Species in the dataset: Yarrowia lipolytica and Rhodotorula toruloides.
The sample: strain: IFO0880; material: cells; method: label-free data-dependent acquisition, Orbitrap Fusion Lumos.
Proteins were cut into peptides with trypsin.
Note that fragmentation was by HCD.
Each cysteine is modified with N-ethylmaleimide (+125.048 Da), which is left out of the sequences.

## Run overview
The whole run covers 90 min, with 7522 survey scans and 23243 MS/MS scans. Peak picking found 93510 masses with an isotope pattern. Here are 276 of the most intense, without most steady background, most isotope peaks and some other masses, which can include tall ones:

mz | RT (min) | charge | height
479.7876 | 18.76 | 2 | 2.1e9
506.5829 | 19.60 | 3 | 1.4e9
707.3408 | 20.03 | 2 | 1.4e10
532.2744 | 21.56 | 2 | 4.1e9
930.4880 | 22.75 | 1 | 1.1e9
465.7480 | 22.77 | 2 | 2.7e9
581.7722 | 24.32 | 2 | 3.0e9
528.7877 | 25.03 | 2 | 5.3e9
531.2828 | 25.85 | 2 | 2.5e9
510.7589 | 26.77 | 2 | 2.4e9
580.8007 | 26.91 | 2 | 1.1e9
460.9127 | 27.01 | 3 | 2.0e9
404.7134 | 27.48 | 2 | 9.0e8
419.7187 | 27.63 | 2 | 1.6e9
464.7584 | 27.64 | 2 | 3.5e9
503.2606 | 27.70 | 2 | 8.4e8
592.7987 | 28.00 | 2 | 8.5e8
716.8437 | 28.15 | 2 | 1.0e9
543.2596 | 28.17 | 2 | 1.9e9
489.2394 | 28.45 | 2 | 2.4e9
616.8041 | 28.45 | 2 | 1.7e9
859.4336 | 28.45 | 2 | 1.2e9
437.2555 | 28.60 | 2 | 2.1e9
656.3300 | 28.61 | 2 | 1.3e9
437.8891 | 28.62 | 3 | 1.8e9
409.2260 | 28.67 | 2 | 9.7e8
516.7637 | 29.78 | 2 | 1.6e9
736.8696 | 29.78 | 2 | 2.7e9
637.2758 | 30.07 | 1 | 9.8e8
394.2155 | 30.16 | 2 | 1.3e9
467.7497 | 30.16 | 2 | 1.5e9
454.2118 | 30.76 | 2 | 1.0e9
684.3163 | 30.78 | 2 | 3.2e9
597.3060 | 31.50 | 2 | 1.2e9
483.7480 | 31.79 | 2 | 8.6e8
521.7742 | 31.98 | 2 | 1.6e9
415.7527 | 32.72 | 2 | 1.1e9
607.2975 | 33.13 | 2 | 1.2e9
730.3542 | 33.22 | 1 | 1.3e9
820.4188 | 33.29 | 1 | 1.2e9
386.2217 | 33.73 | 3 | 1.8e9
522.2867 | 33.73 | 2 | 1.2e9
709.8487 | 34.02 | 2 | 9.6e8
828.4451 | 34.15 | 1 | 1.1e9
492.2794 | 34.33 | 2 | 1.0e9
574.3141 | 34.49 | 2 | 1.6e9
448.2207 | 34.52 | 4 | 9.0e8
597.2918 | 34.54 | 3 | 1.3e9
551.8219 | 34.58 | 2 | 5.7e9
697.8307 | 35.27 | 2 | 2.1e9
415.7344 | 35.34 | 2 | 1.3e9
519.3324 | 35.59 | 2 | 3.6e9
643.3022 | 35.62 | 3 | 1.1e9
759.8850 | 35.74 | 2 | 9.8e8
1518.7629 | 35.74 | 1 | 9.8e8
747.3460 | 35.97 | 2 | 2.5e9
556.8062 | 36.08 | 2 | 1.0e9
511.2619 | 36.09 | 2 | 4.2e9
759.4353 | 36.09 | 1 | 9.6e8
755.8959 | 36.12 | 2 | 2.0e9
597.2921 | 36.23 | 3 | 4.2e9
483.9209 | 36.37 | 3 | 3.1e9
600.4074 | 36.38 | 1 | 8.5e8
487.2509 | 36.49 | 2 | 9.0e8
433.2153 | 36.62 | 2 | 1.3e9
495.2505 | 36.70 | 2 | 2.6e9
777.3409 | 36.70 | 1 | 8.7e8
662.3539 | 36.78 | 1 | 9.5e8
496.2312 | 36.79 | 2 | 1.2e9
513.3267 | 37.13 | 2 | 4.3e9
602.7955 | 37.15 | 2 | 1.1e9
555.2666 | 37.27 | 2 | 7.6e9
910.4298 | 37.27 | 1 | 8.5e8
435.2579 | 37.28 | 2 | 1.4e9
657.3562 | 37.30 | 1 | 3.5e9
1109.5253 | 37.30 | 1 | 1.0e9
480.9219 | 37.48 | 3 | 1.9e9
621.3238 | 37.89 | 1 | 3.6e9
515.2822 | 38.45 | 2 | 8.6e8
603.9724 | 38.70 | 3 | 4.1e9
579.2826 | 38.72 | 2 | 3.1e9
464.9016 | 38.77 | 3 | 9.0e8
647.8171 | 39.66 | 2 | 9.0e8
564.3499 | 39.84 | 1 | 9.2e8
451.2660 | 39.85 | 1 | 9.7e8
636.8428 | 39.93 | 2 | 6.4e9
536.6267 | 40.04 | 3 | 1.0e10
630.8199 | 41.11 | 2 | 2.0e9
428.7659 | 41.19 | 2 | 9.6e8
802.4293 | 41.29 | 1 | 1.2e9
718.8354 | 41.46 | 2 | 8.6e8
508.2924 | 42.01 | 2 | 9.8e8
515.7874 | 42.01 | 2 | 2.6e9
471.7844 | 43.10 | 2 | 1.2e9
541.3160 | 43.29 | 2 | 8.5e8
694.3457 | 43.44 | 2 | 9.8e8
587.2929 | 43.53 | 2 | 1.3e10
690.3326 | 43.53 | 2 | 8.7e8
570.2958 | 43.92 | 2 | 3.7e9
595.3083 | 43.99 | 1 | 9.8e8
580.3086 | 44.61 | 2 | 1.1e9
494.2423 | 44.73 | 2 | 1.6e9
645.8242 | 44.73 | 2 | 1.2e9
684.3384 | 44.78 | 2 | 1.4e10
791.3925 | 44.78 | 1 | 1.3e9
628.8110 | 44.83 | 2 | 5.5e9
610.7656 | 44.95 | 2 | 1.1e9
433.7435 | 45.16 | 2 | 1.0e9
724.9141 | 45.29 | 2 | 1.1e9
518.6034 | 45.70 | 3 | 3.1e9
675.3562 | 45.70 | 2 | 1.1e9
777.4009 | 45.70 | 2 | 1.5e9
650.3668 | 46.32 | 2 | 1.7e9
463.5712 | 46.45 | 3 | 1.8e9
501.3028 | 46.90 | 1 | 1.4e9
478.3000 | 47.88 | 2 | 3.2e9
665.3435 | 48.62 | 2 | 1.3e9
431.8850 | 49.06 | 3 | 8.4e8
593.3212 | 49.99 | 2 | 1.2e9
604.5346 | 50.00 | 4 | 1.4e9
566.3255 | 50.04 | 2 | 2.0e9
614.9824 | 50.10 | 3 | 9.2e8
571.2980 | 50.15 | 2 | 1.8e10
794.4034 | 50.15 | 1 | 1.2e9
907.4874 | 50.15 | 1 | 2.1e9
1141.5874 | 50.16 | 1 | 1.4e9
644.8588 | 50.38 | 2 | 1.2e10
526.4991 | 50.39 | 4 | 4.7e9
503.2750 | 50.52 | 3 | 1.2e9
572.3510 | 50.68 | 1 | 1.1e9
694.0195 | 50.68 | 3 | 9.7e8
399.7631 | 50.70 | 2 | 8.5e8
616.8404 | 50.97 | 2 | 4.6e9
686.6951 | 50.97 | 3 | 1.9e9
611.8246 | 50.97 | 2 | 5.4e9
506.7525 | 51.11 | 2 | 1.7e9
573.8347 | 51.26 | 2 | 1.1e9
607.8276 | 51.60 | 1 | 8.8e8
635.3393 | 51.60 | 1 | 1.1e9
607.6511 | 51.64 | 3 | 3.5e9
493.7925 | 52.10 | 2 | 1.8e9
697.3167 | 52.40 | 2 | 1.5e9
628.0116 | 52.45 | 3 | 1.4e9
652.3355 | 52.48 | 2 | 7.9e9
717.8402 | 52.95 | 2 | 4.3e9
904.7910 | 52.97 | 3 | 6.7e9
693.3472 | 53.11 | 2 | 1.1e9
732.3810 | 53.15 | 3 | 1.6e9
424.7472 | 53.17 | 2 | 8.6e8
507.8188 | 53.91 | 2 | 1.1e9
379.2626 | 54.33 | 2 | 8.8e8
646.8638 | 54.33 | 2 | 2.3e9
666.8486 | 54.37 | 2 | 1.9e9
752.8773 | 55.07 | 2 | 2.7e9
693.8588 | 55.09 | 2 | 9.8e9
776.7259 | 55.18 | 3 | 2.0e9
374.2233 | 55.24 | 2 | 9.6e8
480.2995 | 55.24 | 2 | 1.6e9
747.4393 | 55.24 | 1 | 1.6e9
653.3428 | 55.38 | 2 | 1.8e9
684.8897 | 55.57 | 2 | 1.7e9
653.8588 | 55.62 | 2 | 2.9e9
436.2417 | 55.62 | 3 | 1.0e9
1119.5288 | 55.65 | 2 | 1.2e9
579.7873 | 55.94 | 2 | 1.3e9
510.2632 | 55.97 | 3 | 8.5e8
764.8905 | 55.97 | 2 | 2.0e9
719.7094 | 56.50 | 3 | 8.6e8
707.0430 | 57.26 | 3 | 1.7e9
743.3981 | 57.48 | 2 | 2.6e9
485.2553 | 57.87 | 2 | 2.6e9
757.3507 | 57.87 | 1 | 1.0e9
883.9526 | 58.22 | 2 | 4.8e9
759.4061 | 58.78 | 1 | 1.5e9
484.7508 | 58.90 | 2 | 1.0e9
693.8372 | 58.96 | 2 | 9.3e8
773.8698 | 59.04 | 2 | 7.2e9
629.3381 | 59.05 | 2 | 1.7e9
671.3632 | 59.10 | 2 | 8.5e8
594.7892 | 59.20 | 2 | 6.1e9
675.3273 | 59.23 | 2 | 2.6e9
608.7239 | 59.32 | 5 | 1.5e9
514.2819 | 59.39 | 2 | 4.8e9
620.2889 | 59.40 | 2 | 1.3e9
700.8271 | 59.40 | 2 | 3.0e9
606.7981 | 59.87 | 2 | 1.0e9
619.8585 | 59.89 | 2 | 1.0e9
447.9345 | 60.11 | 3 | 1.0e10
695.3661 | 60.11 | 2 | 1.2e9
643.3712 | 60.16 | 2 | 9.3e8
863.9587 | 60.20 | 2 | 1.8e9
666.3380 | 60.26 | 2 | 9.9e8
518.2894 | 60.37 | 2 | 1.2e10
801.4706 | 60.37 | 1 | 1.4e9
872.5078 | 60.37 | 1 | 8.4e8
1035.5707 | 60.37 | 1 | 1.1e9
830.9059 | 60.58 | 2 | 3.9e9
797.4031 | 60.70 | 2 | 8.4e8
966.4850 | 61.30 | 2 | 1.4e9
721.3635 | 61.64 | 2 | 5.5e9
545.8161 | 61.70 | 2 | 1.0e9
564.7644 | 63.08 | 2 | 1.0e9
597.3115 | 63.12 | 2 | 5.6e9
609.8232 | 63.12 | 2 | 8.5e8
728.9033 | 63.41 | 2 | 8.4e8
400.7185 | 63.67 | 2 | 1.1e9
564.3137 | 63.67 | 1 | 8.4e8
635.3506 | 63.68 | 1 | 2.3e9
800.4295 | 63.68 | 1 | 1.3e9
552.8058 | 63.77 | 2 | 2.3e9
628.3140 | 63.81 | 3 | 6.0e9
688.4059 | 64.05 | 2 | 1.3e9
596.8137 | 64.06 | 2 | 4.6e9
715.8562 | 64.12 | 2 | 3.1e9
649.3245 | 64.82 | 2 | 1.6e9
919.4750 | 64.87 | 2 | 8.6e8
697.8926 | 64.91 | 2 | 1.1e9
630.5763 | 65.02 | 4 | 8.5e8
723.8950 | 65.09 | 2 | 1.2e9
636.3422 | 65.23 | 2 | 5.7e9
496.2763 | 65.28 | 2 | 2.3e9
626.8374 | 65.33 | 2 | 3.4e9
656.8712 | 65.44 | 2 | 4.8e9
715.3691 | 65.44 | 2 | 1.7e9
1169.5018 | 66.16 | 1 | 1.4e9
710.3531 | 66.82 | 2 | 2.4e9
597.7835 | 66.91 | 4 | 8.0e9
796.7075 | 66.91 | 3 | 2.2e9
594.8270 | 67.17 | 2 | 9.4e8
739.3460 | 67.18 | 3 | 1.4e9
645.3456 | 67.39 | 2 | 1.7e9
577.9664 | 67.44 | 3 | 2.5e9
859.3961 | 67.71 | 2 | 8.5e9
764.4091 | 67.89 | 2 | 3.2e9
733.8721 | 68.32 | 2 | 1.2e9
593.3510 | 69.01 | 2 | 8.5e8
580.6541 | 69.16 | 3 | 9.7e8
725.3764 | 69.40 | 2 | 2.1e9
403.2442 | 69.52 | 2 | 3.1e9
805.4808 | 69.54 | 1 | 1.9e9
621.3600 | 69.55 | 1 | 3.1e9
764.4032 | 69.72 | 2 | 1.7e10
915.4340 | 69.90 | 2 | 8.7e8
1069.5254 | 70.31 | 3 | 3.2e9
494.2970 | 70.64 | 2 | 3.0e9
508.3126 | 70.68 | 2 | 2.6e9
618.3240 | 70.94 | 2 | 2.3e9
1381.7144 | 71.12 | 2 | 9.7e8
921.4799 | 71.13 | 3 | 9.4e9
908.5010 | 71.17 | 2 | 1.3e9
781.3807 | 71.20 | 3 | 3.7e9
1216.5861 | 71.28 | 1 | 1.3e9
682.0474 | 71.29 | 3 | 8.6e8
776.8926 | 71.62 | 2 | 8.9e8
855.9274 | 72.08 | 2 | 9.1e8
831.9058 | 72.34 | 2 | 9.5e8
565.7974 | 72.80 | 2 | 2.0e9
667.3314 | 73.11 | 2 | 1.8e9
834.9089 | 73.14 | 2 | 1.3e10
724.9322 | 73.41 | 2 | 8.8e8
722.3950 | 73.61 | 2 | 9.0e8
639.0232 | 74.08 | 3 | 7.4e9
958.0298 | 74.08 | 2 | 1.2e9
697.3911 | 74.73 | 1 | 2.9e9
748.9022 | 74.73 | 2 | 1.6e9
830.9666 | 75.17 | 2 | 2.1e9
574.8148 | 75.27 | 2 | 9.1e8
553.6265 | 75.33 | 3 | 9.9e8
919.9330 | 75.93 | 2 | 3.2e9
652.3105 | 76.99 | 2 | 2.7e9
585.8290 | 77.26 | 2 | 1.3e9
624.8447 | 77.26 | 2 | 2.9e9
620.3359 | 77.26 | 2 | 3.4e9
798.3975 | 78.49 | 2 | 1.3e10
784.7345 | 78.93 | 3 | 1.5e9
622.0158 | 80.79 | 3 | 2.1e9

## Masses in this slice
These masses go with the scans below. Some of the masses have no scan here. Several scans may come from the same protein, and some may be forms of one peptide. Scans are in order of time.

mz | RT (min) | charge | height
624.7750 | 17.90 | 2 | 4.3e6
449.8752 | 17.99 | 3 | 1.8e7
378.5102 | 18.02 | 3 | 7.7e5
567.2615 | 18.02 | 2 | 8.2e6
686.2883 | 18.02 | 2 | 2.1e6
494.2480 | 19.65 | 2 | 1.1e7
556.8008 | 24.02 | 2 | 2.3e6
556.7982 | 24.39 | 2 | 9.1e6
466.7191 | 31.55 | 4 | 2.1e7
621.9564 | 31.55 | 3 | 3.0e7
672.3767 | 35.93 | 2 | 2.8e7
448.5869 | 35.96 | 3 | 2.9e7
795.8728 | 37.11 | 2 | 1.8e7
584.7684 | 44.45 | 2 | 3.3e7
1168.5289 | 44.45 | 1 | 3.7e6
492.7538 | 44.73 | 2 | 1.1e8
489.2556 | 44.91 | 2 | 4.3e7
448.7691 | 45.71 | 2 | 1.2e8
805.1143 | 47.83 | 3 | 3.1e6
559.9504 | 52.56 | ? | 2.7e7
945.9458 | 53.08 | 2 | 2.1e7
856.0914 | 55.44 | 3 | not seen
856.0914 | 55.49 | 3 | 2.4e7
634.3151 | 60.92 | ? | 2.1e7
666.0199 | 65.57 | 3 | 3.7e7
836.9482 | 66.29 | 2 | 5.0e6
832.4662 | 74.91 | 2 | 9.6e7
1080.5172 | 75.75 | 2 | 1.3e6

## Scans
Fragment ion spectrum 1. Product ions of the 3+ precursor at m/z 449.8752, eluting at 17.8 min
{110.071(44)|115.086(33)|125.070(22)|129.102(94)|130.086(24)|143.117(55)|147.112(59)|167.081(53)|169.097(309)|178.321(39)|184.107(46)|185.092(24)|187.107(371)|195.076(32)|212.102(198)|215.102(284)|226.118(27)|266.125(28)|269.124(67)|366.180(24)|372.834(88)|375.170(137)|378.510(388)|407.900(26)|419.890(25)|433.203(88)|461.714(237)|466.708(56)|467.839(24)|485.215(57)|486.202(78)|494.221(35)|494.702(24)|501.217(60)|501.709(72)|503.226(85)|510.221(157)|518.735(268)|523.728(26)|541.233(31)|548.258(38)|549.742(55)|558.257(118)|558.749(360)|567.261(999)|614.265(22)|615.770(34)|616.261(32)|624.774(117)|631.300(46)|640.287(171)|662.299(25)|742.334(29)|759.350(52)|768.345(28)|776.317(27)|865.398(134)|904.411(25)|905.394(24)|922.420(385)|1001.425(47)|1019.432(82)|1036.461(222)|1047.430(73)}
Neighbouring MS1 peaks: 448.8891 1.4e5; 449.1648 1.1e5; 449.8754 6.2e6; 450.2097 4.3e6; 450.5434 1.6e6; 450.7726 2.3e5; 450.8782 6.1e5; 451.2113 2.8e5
Suggested sequence: VDPNGPQHQCK
ID confidence: 99%
From: Phosphatase PHOSPHO-type (AAT19DRAFT_13492, A0A2T0AEN9)
Explained peaks:
- imm H, 110.071
- y1-18, 129.102
- y1-17, 130.086
- y1, 147.112
- internal-PN-28, 184.107
- a2, 187.107
- internal-PN, 212.102
- b2, 215.102
- internal-PQ, 226.118
- internal-QH, 266.125
- internal-PNG, 269.124
- internal-PNGP, 366.180
- y2, 375.170
- y9^3, 378.510
- y6^2, 433.203
- y7^2, 461.714
- y3-18, 485.215
- y3-17, 486.202
- y3, 503.226
- y8-17^2, 510.221
- y8^2, 518.735
- y9-17^2, 558.749
- y9^2, 567.261
- y10-18^2, 615.770
- y10-17^2, 616.261
- y10^2, 624.774
- y4, 640.287
- y5, 768.345
- y6, 865.398
- y7-17, 905.394
- y7, 922.420
- y8-17, 1019.432
- y8, 1036.461

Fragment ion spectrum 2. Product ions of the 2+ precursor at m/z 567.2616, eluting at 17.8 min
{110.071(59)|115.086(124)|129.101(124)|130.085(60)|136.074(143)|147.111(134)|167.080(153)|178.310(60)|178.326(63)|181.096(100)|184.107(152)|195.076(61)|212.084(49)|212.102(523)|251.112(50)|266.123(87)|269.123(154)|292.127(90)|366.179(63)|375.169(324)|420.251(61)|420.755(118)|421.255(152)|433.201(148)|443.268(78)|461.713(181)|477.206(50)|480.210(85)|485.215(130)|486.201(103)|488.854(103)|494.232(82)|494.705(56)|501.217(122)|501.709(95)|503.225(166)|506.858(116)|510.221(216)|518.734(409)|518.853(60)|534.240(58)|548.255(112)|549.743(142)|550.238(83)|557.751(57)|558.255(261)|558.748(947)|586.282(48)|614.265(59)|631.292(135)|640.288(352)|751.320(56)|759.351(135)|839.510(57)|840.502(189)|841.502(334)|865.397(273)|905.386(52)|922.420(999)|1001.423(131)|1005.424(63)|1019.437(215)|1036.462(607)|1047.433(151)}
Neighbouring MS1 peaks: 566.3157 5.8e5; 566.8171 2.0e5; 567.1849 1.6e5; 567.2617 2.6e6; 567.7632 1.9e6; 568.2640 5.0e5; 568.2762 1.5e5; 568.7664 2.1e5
Against scan 1, the neutral mass is about 214.10 Da lighter. The two peak together, so the shorter may have broken off the longer in the ion source. Shared peaks include that scan's y3, y4, y6, y6^2, y7, y7^2, y8 and y8^2.
Suggested sequence: PNGPQHQCK
ID confidence: 99%
From: Phosphatase PHOSPHO-type (AAT19DRAFT_13492, A0A2T0AEN9)
Explained peaks:
- imm H, 110.071
- y1-18, 129.101
- y1-17, 130.085
- y1, 147.111
- a2, 184.107
- b2-17, 195.076
- b2, 212.102
- b3-18, 251.112
- internal-QH, 266.123
- b3, 269.123
- b4, 366.179
- y2, 375.169
- y6^2, 433.201
- y7^2, 461.713
- b5-17, 477.206
- y3-18, 485.215
- y3-17, 486.201
- b5, 494.232
- y3, 503.225
- y8-17^2, 510.221
- y8^2, 518.734
- precursor-18^2, 558.255
- precursor-17^2, 558.748
- b6-17, 614.265
- b6, 631.292
- y4, 640.288
- y5-17, 751.320
- b7, 759.351
- y6, 865.397
- y7-17, 905.386
- y7, 922.420
- y8-17, 1019.437
- y8, 1036.462

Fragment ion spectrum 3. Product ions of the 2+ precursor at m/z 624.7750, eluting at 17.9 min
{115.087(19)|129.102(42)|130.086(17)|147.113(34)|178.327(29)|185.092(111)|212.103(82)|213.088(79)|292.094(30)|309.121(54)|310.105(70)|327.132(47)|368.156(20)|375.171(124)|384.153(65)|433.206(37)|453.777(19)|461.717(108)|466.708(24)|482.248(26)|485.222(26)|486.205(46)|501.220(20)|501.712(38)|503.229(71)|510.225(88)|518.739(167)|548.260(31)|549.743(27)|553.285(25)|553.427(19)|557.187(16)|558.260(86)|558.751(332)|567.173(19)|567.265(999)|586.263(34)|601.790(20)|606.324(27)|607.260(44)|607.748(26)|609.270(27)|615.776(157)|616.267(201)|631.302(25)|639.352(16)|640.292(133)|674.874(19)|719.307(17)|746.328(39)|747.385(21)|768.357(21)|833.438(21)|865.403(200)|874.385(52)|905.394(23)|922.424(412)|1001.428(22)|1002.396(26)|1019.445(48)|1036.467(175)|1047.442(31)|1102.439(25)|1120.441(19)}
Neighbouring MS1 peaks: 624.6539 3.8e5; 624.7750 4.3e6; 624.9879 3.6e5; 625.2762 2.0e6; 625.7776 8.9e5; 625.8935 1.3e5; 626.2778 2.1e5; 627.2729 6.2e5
Relative to scan 1, this peptide measures about 99.07 Da lighter. The peaks in common include scan 1's y5, y6, y6^2, y7, y7^2, y8, y8^2 and y9^2.
Suggested sequence: DPNGPQHQCK
ID confidence: 99%
From: Phosphatase PHOSPHO-type (AAT19DRAFT_13492, A0A2T0AEN9)
Explained peaks:
- y1-18, 129.102
- y1-17, 130.086
- y1, 147.113
- a2, 185.092
- internal-PN, 212.103
- b2, 213.088
- b3-18, 309.121
- b3-17, 310.105
- b3, 327.132
- y2, 375.171
- b4, 384.153
- y6^2, 433.206
- y7^2, 461.717
- y3-18, 485.222
- y3-17, 486.205
- y3, 503.229
- y8-17^2, 510.225
- y8^2, 518.739
- y9-17^2, 558.751
- y9^2, 567.265
- b6, 609.270
- precursor-18^2, 615.776
- precursor-17^2, 616.267
- internal-PNGPQH, 631.302
- y4, 640.292
- b7, 746.328
- y5, 768.357
- y6, 865.403
- b8, 874.385
- y7-17, 905.394
- y7, 922.424
- y8-17, 1019.445
- y8, 1036.467
- b9, 1102.439

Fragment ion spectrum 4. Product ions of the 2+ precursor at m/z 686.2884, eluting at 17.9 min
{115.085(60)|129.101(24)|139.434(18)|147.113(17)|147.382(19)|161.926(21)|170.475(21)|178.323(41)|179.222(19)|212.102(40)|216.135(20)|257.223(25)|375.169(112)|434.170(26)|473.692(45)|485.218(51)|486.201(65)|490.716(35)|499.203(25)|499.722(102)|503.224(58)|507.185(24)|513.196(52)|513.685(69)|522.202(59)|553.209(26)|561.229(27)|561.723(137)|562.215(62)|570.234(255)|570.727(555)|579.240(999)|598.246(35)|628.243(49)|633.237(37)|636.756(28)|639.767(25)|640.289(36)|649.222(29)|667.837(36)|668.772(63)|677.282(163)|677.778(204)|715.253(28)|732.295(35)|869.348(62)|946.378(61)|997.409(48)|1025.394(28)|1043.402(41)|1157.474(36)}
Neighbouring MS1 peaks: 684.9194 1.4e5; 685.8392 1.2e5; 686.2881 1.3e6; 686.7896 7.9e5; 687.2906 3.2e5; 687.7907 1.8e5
Suggested sequence: not identified

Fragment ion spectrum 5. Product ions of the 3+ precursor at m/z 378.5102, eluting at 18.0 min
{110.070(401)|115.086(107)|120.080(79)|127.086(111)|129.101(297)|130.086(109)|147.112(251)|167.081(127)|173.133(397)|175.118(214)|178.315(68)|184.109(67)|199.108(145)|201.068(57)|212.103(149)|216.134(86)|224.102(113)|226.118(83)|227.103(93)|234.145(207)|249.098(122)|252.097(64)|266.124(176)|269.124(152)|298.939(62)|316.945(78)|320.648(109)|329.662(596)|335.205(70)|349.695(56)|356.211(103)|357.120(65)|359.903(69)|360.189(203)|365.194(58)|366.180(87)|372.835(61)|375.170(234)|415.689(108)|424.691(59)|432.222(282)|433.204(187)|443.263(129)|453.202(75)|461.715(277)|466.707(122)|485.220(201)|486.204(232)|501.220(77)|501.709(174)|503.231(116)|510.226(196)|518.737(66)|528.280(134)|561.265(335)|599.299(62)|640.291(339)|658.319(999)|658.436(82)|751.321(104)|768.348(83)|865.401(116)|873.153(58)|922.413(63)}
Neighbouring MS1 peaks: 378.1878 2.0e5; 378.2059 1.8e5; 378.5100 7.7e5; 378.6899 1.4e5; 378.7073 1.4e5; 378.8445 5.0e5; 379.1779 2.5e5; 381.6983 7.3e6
The same neutral mass as scan 2, in a different charge state and at about the same time. The peaks in common include that scan's y2, y3, y4, y6, y6^2, y7, y7^2 and y8^2.
Suggested sequence: PNGPQHQCK
ID confidence: 99%
From: Phosphatase PHOSPHO-type (AAT19DRAFT_13492, A0A2T0AEN9)
Explained peaks:
- imm H, 110.070
- y1-18, 129.101
- y1-17, 130.086
- y1, 147.112
- a2, 184.109
- b2, 212.103
- b3-17, 252.097
- b3, 269.124
- y4^2, 320.648
- b4, 366.180
- precursor-17^3, 372.835
- y2, 375.170
- y6-17^2, 424.691
- y6^2, 433.204
- y7-17^2, 453.202
- y7^2, 461.715
- y3-18, 485.220
- y3-17, 486.204
- y3, 503.231
- y8-17^2, 510.226
- y8^2, 518.737
- y4, 640.291
- y5-17, 751.321
- y5, 768.348
- y6, 865.401
- y7, 922.413

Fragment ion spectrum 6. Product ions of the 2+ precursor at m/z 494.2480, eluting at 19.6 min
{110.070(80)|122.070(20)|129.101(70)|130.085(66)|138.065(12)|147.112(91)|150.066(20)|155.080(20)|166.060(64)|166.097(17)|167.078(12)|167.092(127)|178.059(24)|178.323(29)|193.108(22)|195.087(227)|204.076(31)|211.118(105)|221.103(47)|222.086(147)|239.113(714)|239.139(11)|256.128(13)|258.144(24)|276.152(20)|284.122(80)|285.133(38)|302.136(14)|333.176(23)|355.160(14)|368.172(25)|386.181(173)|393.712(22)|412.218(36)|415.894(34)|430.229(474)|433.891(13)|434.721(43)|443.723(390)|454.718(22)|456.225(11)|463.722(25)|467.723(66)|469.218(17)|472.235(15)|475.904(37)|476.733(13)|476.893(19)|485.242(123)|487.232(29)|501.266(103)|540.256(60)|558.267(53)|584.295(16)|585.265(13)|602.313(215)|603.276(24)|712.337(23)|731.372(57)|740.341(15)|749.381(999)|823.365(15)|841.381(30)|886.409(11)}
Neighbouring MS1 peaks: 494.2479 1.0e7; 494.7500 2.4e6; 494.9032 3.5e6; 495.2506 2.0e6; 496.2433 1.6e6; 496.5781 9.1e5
Suggested sequence: THFTAPGEK
ID confidence: 99%
From: DUF2423 domain-containing protein (Rt10032_c09g3776, A0A511KHB0)
Explained peaks:
- imm H, 110.070
- y1-18, 129.101
- y1-17, 130.085
- y1, 147.112
- internal-PG, 155.080
- a2, 211.118
- b2-18, 221.103
- b2, 239.113
- y2-18, 258.144
- y2, 276.152
- internal-PGE, 284.122
- internal-HF, 285.133
- y3, 333.176
- internal-APGE, 355.160
- b3-18, 368.172
- b3, 386.181
- y4-18, 412.218
- y4, 430.229
- y8-18^2, 434.721
- y8^2, 443.723
- b4-18, 469.218
- precursor-18^2, 485.242
- b4, 487.232
- y5, 501.266
- b5-18, 540.256
- b5, 558.267
- y6, 602.313
- b7, 712.337
- y7-18, 731.372
- y7, 749.381
- b8-18, 823.365
- b8, 841.381

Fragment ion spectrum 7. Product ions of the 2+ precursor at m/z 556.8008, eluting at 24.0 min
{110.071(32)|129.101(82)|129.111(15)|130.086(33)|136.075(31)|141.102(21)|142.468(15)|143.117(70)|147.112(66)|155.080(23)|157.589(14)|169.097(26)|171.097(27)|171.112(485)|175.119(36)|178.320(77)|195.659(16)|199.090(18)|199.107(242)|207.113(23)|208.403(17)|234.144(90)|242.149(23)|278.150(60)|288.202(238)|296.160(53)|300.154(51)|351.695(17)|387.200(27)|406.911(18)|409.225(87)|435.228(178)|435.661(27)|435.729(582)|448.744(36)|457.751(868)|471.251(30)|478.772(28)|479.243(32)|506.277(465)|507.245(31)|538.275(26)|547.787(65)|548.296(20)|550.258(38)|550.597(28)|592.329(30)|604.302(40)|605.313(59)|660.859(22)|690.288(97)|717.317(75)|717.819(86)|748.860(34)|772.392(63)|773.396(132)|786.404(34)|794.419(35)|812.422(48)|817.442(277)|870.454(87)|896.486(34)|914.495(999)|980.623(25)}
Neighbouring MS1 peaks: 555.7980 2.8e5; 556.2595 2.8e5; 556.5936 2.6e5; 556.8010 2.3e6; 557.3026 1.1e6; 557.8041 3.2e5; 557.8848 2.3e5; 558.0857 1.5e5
Suggested sequence: TPPPQLSGSTK
ID confidence: 99%
From: Adenine deaminase (FGENESH: predicted gene_9.407, A0A0K3CL68)
Explained peaks:
- y1-18, 129.101
- y1-17, 130.086
- y1, 147.112
- a2, 171.112
- b2, 199.107
- internal-QL, 242.149
- b3-18, 278.150
- b3, 296.160
- y7-18^2, 351.695
- y8^2, 409.225
- y9-18^2, 448.744
- y9^2, 457.751
- y5, 479.243
- y10^2, 506.277
- y6, 592.329
- y8, 817.442
- y9-18, 896.486
- y9, 914.495

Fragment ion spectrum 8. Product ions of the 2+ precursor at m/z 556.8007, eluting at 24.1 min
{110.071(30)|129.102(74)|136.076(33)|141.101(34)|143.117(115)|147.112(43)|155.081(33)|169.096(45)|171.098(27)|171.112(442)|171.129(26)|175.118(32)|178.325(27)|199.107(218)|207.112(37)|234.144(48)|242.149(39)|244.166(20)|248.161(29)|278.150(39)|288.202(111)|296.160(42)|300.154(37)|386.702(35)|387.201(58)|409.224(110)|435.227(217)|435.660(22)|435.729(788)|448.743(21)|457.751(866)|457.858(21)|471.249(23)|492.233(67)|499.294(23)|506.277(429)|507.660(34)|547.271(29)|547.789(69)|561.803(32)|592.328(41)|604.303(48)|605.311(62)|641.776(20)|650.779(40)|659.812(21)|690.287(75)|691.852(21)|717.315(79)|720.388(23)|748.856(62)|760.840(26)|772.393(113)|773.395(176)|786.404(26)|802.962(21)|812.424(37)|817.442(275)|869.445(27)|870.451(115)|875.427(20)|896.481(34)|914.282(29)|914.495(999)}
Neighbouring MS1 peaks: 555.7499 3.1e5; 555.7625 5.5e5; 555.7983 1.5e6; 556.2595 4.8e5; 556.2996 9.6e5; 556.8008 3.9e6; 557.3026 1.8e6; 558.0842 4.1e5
The same precursor as scan 7 and at about the same time. The peaks in common include that scan's b3, y1, y6, y8, y8^2, y9, y9^2 and y10^2.
Suggested sequence: TPPPQLSGSTK
ID confidence: 99%
From: Adenine deaminase (FGENESH: predicted gene_9.407, A0A0K3CL68)
Explained peaks:
- y1-18, 129.102
- y1, 147.112
- a2, 171.112
- b2, 199.107
- internal-QL, 242.149
- y2, 248.161
- b3-18, 278.150
- b3, 296.160
- y8^2, 409.224
- y9-18^2, 448.743
- y9^2, 457.751
- y10^2, 506.277
- precursor-18^2, 547.789
- y6, 592.328
- y7, 720.388
- y8, 817.442
- y9-18, 896.481
- y9, 914.495

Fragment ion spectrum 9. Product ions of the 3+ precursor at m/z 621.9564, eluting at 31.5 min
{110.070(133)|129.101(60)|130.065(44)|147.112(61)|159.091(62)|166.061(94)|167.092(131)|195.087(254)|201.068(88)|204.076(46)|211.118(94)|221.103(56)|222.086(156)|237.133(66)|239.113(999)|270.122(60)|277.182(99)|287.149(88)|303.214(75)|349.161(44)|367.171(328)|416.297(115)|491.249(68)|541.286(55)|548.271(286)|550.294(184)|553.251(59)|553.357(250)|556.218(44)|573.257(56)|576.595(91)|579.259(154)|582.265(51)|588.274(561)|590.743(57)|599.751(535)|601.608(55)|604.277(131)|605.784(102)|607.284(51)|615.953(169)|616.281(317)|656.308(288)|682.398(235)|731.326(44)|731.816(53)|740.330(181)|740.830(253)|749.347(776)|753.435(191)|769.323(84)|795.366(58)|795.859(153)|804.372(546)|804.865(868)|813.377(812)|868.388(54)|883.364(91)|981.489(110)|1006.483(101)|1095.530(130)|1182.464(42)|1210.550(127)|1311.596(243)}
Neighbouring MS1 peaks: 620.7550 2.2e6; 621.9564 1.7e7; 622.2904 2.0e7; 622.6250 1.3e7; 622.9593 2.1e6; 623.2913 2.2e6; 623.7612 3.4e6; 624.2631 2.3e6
Suggested sequence: THQWTDNCAEHLRK
ID confidence: 99%
From: Phosphatase PHOSPHO-type (AAT19DRAFT_13492, A0A2T0AEN9)
Explained peaks:
- imm H, 110.070
- y1-18, 129.101
- y1, 147.112
- imm W, 159.091
- a2, 211.118
- b2-18, 221.103
- b2, 239.113
- y4^2, 277.182
- y2, 303.214
- b3-18, 349.161
- b3, 367.171
- y3, 416.297
- y7^2, 491.249
- y8^2, 548.271
- b4, 553.251
- y4, 553.357
- b8^2, 556.218
- y13^3, 588.274
- y9^2, 605.784
- precursor-18^3, 615.953
- precursor-17^3, 616.281
- y10^2, 656.308
- y5, 682.398
- y11-17^2, 740.830
- y11^2, 749.347
- y6, 753.435
- b6, 769.323
- y12-18^2, 804.372
- y12-17^2, 804.865
- y12^2, 813.377
- b7, 883.364
- y7, 981.489
- y8, 1095.530
- b9, 1182.464
- y9, 1210.550

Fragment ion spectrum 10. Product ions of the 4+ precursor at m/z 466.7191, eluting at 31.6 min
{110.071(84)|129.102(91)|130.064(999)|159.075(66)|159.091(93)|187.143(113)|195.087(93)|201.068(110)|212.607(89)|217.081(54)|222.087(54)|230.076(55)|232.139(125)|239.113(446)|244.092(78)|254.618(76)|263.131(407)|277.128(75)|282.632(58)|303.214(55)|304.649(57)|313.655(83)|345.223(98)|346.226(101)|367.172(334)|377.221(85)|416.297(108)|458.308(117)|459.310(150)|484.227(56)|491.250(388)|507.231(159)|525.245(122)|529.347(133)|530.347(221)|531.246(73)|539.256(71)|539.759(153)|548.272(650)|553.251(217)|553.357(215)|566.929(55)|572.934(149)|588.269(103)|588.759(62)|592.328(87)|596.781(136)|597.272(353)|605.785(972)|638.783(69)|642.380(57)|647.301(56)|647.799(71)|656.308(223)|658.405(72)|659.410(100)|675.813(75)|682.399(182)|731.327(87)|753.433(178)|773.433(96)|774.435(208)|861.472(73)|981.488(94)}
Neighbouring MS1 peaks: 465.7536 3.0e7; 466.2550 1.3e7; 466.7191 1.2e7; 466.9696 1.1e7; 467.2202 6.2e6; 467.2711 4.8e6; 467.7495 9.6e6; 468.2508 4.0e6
The same neutral mass as scan 9, in a different charge state and at about the same time. Recurring here: that scan's y5, y6, y7, y7^2, y8^2, y9^2, y10^2 and y13^3.
Suggested sequence: THQWTDNCAEHLRK
ID confidence: 99%
From: Phosphatase PHOSPHO-type (AAT19DRAFT_13492, A0A2T0AEN9)
Explained peaks:
- imm H, 110.071
- y1-18, 129.102
- imm W, 159.091
- internal-TD, 217.081
- internal-DN, 230.076
- b2, 239.113
- b4^2, 277.128
- y2, 303.214
- b3, 367.172
- y6^2, 377.221
- y3, 416.297
- y7^2, 491.250
- y8-17^2, 539.759
- y8^2, 548.272
- b4, 553.251
- y4, 553.357
- y13^3, 588.269
- y9-18^2, 596.781
- y9-17^2, 597.272
- y9^2, 605.785
- y10-18^2, 647.301
- y10-17^2, 647.799
- y10^2, 656.308
- y5, 682.399
- y6, 753.433
- y7, 981.488

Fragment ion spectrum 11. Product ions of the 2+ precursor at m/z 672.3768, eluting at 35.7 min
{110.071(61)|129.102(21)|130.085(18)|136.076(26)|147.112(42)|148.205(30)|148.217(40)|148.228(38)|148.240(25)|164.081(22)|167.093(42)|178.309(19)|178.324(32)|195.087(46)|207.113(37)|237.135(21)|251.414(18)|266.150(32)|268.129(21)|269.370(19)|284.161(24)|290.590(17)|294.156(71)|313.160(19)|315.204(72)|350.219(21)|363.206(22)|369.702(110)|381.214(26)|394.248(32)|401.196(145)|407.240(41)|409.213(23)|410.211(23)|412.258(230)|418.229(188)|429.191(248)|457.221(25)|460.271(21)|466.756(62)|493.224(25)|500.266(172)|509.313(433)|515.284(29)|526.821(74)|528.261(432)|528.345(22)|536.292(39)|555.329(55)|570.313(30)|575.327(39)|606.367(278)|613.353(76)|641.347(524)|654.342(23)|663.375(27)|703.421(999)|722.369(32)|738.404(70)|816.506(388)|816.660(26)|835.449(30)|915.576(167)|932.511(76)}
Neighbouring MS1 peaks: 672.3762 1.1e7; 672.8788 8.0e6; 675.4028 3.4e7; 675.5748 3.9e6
Suggested sequence: AYGHVIPPPPPAK
ID confidence: 99%
From: BY PROTMAP: gi|647399996|emb|CDR45051.1| RHTO0S10e04544g1_1 [Rhodosporidium toruloides] (FGENESH: predicted gene_6.219, A0A0K3CJT1)
Explained peaks:
- imm H, 110.071
- y1-18, 129.102
- y1-17, 130.085
- imm Y, 136.076
- y1, 147.112
- a2, 207.113
- internal-HV, 237.135
- internal-PPA, 266.150
- internal-GHV, 294.156
- y3, 315.204
- internal-HVI, 350.219
- internal-PPPA, 363.206
- b7^2, 369.702
- y4-18, 394.248
- a4, 401.196
- y4, 412.258
- b8^2, 418.229
- b4, 429.191
- internal-YGHV, 457.221
- b9^2, 466.756
- a5, 500.266
- y5, 509.313
- b10^2, 515.284
- y10^2, 526.821
- b5, 528.261
- y11^2, 555.329
- y6, 606.367
- a6, 613.353
- b6, 641.347
- precursor-18^2, 663.375
- y7, 703.421
- b7, 738.404
- y8, 816.506
- b8, 835.449
- y9, 915.576
- b9, 932.511

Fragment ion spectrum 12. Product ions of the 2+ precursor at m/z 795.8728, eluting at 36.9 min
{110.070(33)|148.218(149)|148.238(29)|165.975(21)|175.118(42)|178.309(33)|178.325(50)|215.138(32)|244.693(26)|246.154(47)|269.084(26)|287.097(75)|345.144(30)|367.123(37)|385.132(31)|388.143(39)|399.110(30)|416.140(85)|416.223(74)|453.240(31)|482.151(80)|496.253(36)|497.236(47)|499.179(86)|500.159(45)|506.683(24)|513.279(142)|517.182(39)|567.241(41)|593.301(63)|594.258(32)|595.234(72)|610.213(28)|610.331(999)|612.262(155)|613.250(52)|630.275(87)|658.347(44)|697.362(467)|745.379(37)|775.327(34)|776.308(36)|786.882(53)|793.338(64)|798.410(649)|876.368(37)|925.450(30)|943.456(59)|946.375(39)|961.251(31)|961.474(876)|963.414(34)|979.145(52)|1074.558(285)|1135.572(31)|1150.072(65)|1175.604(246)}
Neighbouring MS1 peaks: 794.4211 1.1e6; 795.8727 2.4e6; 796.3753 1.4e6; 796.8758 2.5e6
Suggested sequence: DGNETLYTSPPPGSR
ID confidence: 99%
From: Proteophosphoglycan ppg4 (AAT19DRAFT_13080, A0A2T0ADI1)
Explained peaks:
- y1, 175.118
- internal-TL, 215.138
- b3-18, 269.084
- b3, 287.097
- a4, 388.143
- b4-17, 399.110
- b4, 416.140
- y4, 416.223
- y5-17, 496.253
- b5-18, 499.179
- b5-17, 500.159
- y5, 513.279
- b5, 517.182
- y6-17, 593.301
- y6, 610.331
- b6-18, 612.262
- b6-17, 613.250
- b6, 630.275
- y7, 697.362
- b7-18, 775.327
- b7-17, 776.308
- b7, 793.338
- y8, 798.410
- b8-18, 876.368
- y9-18, 943.456
- y9, 961.474
- b9-18, 963.414
- y10, 1074.558
- y11, 1175.604

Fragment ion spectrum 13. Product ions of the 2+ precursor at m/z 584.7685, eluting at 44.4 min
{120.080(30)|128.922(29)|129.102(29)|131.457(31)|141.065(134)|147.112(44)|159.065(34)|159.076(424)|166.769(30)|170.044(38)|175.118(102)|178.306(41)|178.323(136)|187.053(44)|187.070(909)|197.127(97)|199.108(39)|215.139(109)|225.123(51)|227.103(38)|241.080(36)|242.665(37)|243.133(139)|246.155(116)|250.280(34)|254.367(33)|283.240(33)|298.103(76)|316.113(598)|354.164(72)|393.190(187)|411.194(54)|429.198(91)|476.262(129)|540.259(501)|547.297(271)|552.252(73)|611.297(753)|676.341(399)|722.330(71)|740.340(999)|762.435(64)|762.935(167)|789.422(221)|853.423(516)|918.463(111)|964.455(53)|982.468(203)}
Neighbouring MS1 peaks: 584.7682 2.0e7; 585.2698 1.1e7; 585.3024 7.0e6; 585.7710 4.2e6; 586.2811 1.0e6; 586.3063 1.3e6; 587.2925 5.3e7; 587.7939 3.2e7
Suggested sequence: GEELEAFM(+15.99)AR
ID confidence: 99%
From: Phosphatase PHOSPHO-type (AAT19DRAFT_13492, A0A2T0AEN9)
Explained peaks:
- imm F, 120.080
- a2, 159.076
- y1, 175.118
- b2, 187.070
- internal-EL-28, 215.139
- internal-EL-18, 225.123
- internal-EL, 243.133
- y2, 246.155
- b3-18, 298.103
- b3, 316.113
- y3, 393.190
- b4, 429.198
- y4-64, 476.262
- y4, 540.259
- y5-64, 547.297
- y5, 611.297
- y6-64, 676.341
- y6-18, 722.330
- y6, 740.340
- y7-64, 789.422
- y7, 853.423
- y8-64, 918.463
- y8-18, 964.455
- y8, 982.468

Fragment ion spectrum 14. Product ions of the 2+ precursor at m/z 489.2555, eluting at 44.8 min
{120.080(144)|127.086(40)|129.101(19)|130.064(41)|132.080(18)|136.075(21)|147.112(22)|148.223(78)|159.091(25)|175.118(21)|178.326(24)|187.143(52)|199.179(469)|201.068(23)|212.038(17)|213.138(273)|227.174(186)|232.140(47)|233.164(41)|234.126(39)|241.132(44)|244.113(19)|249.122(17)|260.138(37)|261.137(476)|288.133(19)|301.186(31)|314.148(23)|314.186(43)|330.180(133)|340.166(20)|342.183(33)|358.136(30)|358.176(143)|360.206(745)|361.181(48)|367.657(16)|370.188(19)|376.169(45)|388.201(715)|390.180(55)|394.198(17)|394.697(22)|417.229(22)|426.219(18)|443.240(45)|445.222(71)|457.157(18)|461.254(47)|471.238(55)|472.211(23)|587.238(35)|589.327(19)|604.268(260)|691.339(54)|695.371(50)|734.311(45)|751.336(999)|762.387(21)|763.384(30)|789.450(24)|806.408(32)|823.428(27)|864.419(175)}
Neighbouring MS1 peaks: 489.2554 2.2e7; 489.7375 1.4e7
Suggested sequence: LLFNEEGR
ID confidence: 90%
From: Adenine deaminase (FGENESH: predicted gene_9.407, A0A0K3CL68)
Explained peaks:
- imm F, 120.080
- y1, 175.118
- a2, 199.179
- b2, 227.174
- y2, 232.140
- y3, 361.181
- y6-17^2, 367.657
- y6^2, 376.169
- y4-18, 472.211
- y5-17, 587.238
- y5, 604.268
- y6-17, 734.311
- y6, 751.336
- y7, 864.419

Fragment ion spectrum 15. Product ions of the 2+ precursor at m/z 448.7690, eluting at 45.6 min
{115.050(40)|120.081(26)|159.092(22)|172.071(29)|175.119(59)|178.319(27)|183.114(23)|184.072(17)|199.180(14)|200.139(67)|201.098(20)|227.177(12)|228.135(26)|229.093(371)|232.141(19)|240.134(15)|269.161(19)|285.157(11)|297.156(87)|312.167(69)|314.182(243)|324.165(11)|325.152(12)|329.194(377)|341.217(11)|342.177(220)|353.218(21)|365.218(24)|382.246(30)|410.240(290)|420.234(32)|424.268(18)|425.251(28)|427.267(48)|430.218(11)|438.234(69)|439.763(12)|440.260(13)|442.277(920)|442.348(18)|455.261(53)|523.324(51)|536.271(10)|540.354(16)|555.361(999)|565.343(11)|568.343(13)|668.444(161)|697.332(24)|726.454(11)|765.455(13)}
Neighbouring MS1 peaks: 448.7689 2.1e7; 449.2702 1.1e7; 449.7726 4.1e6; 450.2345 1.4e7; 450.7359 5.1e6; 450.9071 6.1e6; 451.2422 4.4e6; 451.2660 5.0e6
Suggested sequence: GGNLILPGR
ID confidence: 99%
From: BY PROTMAP: gi|647399996|emb|CDR45051.1| RHTO0S10e04544g1_1 [Rhodosporidium toruloides] (FGENESH: predicted gene_6.219, A0A0K3CJT1)
Explained peaks:
- b2, 115.050
- internal-GN, 172.071
- y1, 175.119
- internal-LI-28, 199.180
- internal-NL-28, 200.139
- a3, 201.098
- internal-LI, 227.177
- internal-NL, 228.135
- b3, 229.093
- y2, 232.141
- internal-GNL, 285.157
- y3-17, 312.167
- a4, 314.182
- b4-18, 324.165
- b4-17, 325.152
- y3, 329.194
- internal-NLI, 341.217
- b4, 342.177
- y4-18, 424.268
- y4-17, 425.251
- a5, 427.267
- b5-17, 438.234
- precursor-18^2, 439.763
- precursor-17^2, 440.260
- y4, 442.277
- b5, 455.261
- a6, 540.354
- y5, 555.361
- b6, 568.343
- y6, 668.444
- y7-17, 765.455

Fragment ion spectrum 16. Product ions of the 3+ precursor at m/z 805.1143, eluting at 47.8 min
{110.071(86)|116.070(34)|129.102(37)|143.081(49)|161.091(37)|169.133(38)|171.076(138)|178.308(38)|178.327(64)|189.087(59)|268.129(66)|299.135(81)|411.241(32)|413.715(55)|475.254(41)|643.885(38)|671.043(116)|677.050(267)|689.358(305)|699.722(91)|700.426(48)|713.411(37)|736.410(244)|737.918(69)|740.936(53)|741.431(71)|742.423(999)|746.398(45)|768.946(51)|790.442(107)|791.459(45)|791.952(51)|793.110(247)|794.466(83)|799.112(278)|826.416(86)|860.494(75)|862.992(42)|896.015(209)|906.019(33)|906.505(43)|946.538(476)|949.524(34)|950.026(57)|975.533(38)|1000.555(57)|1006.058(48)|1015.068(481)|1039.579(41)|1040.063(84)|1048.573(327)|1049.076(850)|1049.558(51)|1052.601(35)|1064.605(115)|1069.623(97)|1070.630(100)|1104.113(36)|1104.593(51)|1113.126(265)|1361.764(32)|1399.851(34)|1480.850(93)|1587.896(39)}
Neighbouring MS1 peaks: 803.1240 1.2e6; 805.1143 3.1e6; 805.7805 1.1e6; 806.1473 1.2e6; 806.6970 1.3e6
Suggested sequence: not identified

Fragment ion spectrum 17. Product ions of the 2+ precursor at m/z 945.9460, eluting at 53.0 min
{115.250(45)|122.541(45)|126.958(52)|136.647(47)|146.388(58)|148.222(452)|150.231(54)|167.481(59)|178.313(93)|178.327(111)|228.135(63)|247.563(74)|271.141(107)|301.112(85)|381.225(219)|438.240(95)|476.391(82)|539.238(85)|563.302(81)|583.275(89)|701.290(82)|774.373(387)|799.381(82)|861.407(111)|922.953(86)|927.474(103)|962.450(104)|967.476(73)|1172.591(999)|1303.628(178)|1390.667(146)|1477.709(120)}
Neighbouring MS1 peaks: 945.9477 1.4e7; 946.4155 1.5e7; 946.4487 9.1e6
Suggested sequence: GAGDLSSMPLTSPPSGSSSR
ID confidence: 90%
From: Proteophosphoglycan ppg4 (AAT19DRAFT_13080, A0A2T0ADI1)
Explained peaks:
- b4, 301.112
- b8-18, 701.290
- y8, 774.373
- y9, 861.407
- y10, 962.450
- y12, 1172.591
- y13, 1303.628
- y14, 1390.667
- y15, 1477.709

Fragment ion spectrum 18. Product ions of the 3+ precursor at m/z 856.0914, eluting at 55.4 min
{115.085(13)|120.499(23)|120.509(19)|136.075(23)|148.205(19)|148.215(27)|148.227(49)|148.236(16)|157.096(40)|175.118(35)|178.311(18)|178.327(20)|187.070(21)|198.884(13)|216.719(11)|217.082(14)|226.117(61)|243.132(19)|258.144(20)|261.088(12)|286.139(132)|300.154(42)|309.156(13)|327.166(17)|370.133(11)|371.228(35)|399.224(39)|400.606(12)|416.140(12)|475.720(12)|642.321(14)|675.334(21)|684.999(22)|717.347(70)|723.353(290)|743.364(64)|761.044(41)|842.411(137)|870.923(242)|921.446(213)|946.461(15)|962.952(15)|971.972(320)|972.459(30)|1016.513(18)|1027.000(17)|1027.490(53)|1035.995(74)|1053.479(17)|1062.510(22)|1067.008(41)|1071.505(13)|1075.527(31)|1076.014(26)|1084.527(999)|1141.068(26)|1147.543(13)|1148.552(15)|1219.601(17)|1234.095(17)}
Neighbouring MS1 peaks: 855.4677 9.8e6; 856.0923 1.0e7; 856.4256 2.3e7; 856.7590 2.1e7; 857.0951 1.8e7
Suggested sequence: VGELPQTTGPTPAEIERDEEIER
ID confidence: 99%
From: Snf7-domain containing protein (FGENESH: predicted gene_3.276, A0A0K3C8C2)
Explained peaks:
- b2, 157.096
- y1, 175.118
- internal-GE, 187.070
- internal-PQ, 226.117
- internal-EL, 243.132
- a3, 258.144
- b3, 286.139
- internal-GEL, 300.154
- internal-PQT-18, 309.156
- internal-PQT, 327.166
- a4, 371.228
- b4, 399.224
- y5, 675.334
- y12^2, 743.364
- y20^3, 761.044
- y14^2, 842.411
- y15^2, 870.923
- y16^2, 921.446
- y7, 946.461
- y17-18^2, 962.952
- y17^2, 971.972
- y18-18^2, 1027.000
- y18-17^2, 1027.490
- y18^2, 1035.995
- b20-17^2, 1067.008
- b20^2, 1075.527
- y19-17^2, 1076.014
- y19^2, 1084.527
- y20^2, 1141.068
- y22^2, 1234.095

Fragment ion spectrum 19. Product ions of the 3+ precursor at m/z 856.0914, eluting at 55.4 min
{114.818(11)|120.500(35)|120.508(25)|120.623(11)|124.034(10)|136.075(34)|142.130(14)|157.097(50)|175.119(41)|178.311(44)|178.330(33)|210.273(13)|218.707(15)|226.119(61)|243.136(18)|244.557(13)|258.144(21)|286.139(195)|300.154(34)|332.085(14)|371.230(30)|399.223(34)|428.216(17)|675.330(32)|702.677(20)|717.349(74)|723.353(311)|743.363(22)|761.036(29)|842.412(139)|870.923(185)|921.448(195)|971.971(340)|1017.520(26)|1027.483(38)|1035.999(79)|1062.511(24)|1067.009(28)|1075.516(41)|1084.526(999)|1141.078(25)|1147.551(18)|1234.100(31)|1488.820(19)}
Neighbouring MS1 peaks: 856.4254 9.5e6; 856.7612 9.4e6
The same precursor as scan 18 and at about the same time. The peaks in common include that scan's y14^2, y15^2, y16^2, y17^2, y18^2, y19^2, y20^2 and y22^2.
Suggested sequence: VGELPQTTGPTPAEIERDEEIER
ID confidence: 99%
From: Snf7-domain containing protein (FGENESH: predicted gene_3.276, A0A0K3C8C2)
Explained peaks:
- b2, 157.097
- y1, 175.119
- internal-PQ, 226.119
- internal-EL, 243.136
- a3, 258.144
- b3, 286.139
- internal-GEL, 300.154
- a4, 371.230
- b4, 399.223
- internal-PQTT, 428.216
- y5, 675.330
- y12^2, 743.363
- y14^2, 842.412
- y15^2, 870.923
- y16^2, 921.448
- y17^2, 971.971
- y18-17^2, 1027.483
- y18^2, 1035.999
- b20-17^2, 1067.009
- y19^2, 1084.526
- y20^2, 1141.078
- y22^2, 1234.100

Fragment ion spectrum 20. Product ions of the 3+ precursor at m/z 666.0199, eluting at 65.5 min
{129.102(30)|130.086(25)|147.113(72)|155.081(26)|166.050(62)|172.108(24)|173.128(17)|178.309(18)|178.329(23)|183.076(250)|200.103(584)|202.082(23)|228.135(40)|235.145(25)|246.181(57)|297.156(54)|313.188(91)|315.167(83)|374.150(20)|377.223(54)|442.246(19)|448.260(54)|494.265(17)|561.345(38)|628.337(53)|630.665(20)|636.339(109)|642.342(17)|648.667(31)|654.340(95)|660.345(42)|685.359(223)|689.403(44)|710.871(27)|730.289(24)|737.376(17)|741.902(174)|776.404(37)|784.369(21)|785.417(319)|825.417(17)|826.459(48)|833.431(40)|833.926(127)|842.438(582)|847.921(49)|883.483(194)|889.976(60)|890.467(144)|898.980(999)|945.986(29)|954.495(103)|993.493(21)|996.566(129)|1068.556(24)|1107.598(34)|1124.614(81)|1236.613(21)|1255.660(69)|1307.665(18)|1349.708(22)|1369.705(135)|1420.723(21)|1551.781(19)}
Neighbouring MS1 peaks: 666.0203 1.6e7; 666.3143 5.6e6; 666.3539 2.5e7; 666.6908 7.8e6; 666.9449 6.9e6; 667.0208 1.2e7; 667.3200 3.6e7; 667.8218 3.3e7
Suggested sequence: AQLNSINMQLGHQLAMVK
ID confidence: 99%
From: Snf7-domain containing protein (FGENESH: predicted gene_3.276, A0A0K3C8C2)
Explained peaks:
- y1-18, 129.102
- y1-17, 130.086
- y1, 147.113
- a2, 172.108
- b2-17, 183.076
- b2, 200.103
- internal-NS, 202.082
- internal-LN, 228.135
- y2, 246.181
- internal-LNS-18, 297.156
- b3, 313.188
- internal-LNS, 315.167
- internal-NMQ, 374.150
- y3, 377.223
- y8^2, 442.246
- y4, 448.260
- y5, 561.345
- y11^2, 628.337
- y17^3, 642.342
- precursor-17^3, 660.345
- y12^2, 685.359
- y6, 689.403
- y13^2, 741.902
- y14-18^2, 776.404
- y14^2, 785.417
- y7, 826.459
- y15-18^2, 833.431
- y15-17^2, 833.926
- y15^2, 842.438
- y8, 883.483
- y16-18^2, 889.976
- y16-17^2, 890.467
- y16^2, 898.980
- y17-17^2, 954.495
- y9, 996.566
- y10-17, 1107.598
- y11, 1255.660
- b12, 1307.665
- y12, 1369.705

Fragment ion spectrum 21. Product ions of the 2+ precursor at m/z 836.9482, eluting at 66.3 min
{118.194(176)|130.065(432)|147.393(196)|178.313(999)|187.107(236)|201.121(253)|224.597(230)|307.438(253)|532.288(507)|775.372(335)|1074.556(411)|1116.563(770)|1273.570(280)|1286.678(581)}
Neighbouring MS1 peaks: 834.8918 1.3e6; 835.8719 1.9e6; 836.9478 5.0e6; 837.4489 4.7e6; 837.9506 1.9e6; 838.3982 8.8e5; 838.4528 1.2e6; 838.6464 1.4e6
Suggested sequence: SVVTGIEVINEPRPY
ID confidence: 90%
From: glucan 1,3-beta-glucosidase (FGENESH: predicted gene_6.116, A0A0K3CEI8)
Explained peaks:
- b2, 187.107
- y4, 532.288
- y6, 775.372
- y9, 1116.563
- y11, 1286.678

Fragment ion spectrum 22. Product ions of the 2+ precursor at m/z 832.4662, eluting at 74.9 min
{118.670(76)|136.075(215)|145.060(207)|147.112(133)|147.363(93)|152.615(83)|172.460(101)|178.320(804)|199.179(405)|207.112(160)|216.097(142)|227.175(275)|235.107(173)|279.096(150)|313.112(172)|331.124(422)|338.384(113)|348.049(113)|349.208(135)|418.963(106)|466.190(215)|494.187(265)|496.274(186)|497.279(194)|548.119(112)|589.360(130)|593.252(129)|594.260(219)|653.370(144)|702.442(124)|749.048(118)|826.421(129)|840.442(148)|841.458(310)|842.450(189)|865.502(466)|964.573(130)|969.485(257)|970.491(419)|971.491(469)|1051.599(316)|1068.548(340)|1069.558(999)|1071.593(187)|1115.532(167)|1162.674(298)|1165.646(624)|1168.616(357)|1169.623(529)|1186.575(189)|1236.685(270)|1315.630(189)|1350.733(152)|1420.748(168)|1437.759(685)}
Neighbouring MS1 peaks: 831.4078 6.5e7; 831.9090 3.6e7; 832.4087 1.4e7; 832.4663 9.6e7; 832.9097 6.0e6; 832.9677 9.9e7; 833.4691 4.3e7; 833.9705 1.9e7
Suggested sequence: ILSNANSVYIDTILK
ID confidence: 99%
From: Phosphatase PHOSPHO-type (AAT19DRAFT_13492, A0A2T0AEN9)
Explained peaks:
- imm Y, 136.075
- y1, 147.112
- a2, 199.179
- b2, 227.175
- y5, 589.360
- y6, 702.442
- y7, 865.502
- y8, 964.573
- y9, 1051.599
- y10, 1165.646
- y11, 1236.685
- y12, 1350.733
- y13-17, 1420.748
- y13, 1437.759

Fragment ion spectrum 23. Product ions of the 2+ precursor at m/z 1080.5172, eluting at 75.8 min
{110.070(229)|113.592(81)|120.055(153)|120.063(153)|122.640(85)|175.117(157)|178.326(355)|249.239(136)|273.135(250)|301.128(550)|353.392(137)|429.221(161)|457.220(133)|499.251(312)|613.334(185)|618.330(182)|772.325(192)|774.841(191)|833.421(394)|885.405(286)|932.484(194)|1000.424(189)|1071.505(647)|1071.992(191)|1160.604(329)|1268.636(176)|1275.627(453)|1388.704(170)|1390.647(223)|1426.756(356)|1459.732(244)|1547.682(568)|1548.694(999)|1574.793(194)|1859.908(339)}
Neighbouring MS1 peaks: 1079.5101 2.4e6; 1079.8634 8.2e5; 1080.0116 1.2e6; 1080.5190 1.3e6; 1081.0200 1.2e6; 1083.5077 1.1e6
Suggested sequence: HYGVEN(+0.98)AIDEVVTNPAQFR
ID confidence: 95%
From: Phosphatase PHOSPHO-type (AAT19DRAFT_13492, A0A2T0AEN9)
Explained peaks:
- imm H, 110.070
- y1, 175.117
- a2, 273.135
- b2, 301.128
- a4, 429.221
- b4, 457.220
- y5, 618.330
- b7, 772.325
- y7, 833.421
- b8, 885.405
- y8, 932.484
- b9, 1000.424
- precursor-18^2, 1071.505
- precursor-17^2, 1071.992
- y10, 1160.604
- y11, 1275.627
- y12, 1388.704
- y13, 1459.732
- y14, 1574.793
- y17, 1859.908

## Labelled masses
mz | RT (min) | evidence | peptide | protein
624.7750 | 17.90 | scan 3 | DPNGPQHQCK | Phosphatase PHOSPHO-type (A0A2T0AEN9)
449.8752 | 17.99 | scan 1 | VDPNGPQHQCK | Phosphatase PHOSPHO-type (A0A2T0AEN9)
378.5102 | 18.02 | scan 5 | PNGPQHQCK | Phosphatase PHOSPHO-type (A0A2T0AEN9)
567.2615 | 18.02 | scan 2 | PNGPQHQCK | Phosphatase PHOSPHO-type (A0A2T0AEN9)
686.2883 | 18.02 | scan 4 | not assigned | -
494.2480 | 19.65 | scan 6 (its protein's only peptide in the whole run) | THFTAPGEK | DUF2423 domain-containing protein (A0A511KHB0) (rests on one peptide)
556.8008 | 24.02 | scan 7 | TPPPQLSGSTK | Adenine deaminase (A0A0K3CL68)
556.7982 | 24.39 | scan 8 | TPPPQLSGSTK | Adenine deaminase (A0A0K3CL68)
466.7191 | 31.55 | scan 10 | THQWTDNCAEHLRK | Phosphatase PHOSPHO-type (A0A2T0AEN9)
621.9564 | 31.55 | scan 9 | THQWTDNCAEHLRK | Phosphatase PHOSPHO-type (A0A2T0AEN9)
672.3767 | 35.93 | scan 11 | AYGHVIPPPPPAK | BY PROTMAP: gi|647399996|emb|CDR45051.1| RHTO0S10e04544g1_1 [Rhodosporidium toruloides] (A0A0K3CJT1)
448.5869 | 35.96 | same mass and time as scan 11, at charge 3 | AYGHVIPPPPPAK | BY PROTMAP: gi|647399996|emb|CDR45051.1| RHTO0S10e04544g1_1 [Rhodosporidium toruloides] (A0A0K3CJT1)
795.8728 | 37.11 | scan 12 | DGNETLYTSPPPGSR | Proteophosphoglycan ppg4 (A0A2T0ADI1)
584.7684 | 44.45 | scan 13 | GEELEAFM(+15.99)AR | Phosphatase PHOSPHO-type (A0A2T0AEN9)
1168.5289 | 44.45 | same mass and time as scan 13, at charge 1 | GEELEAFM(+15.99)AR | Phosphatase PHOSPHO-type (A0A2T0AEN9)
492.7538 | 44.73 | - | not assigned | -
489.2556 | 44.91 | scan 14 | LLFNEEGR | Adenine deaminase (A0A0K3CL68)
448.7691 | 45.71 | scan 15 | GGNLILPGR | BY PROTMAP: gi|647399996|emb|CDR45051.1| RHTO0S10e04544g1_1 [Rhodosporidium toruloides] (A0A0K3CJT1)
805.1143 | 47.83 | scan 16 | not assigned | -
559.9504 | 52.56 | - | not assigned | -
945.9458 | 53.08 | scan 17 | GAGDLSSMPLTSPPSGSSSR | Proteophosphoglycan ppg4 (A0A2T0ADI1)
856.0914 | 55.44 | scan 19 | VGELPQTTGPTPAEIERDEEIER | Snf7-domain containing protein (A0A0K3C8C2)
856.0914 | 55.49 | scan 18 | VGELPQTTGPTPAEIERDEEIER | Snf7-domain containing protein (A0A0K3C8C2)
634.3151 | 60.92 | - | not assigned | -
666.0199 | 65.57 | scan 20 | AQLNSINMQLGHQLAMVK | Snf7-domain containing protein (A0A0K3C8C2)
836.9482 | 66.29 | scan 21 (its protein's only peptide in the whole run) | SVVTGIEVINEPRPY | glucan 1,3-beta-glucosidase (A0A0K3CEI8) (rests on one peptide)
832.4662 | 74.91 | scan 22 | ILSNANSVYIDTILK | Phosphatase PHOSPHO-type (A0A2T0AEN9)
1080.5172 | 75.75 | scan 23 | HYGVEN(+0.98)AIDEVVTNPAQFR | Phosphatase PHOSPHO-type (A0A2T0AEN9)

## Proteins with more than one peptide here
- Scans 1, 2, 3, 5, 9, 10, 13, 22 and 23: 7 peptides of Phosphatase PHOSPHO-type (AAT19DRAFT_13492, A0A2T0AEN9). These scans cover residues 45-58, 101-134, 145-155 and 165-174 of its 250 residues.
- Scans 7, 8 and 14: 2 peptides of Adenine deaminase (FGENESH: predicted gene_9.407, A0A0K3CL68). These scans cover residues 241-248 and 324-334 of its 877 residues.
- Scans 11 and 15: 2 peptides of BY PROTMAP: gi|647399996|emb|CDR45051.1| RHTO0S10e04544g1_1 [Rhodosporidium toruloides] (FGENESH: predicted gene_6.219, A0A0K3CJT1). These scans cover residues 186-198 and 226-234 of its 599 residues.
- Scans 12 and 17: 2 peptides of Proteophosphoglycan ppg4 (AAT19DRAFT_13080, A0A2T0ADI1). These scans cover residues 167-181 and 205-224 of its 952 residues.
- Scans 18, 19 and 20: 2 peptides of Snf7-domain containing protein (FGENESH: predicted gene_3.276, A0A0K3C8C2). These scans cover residues 85-102 and 188-210 of its 218 residues.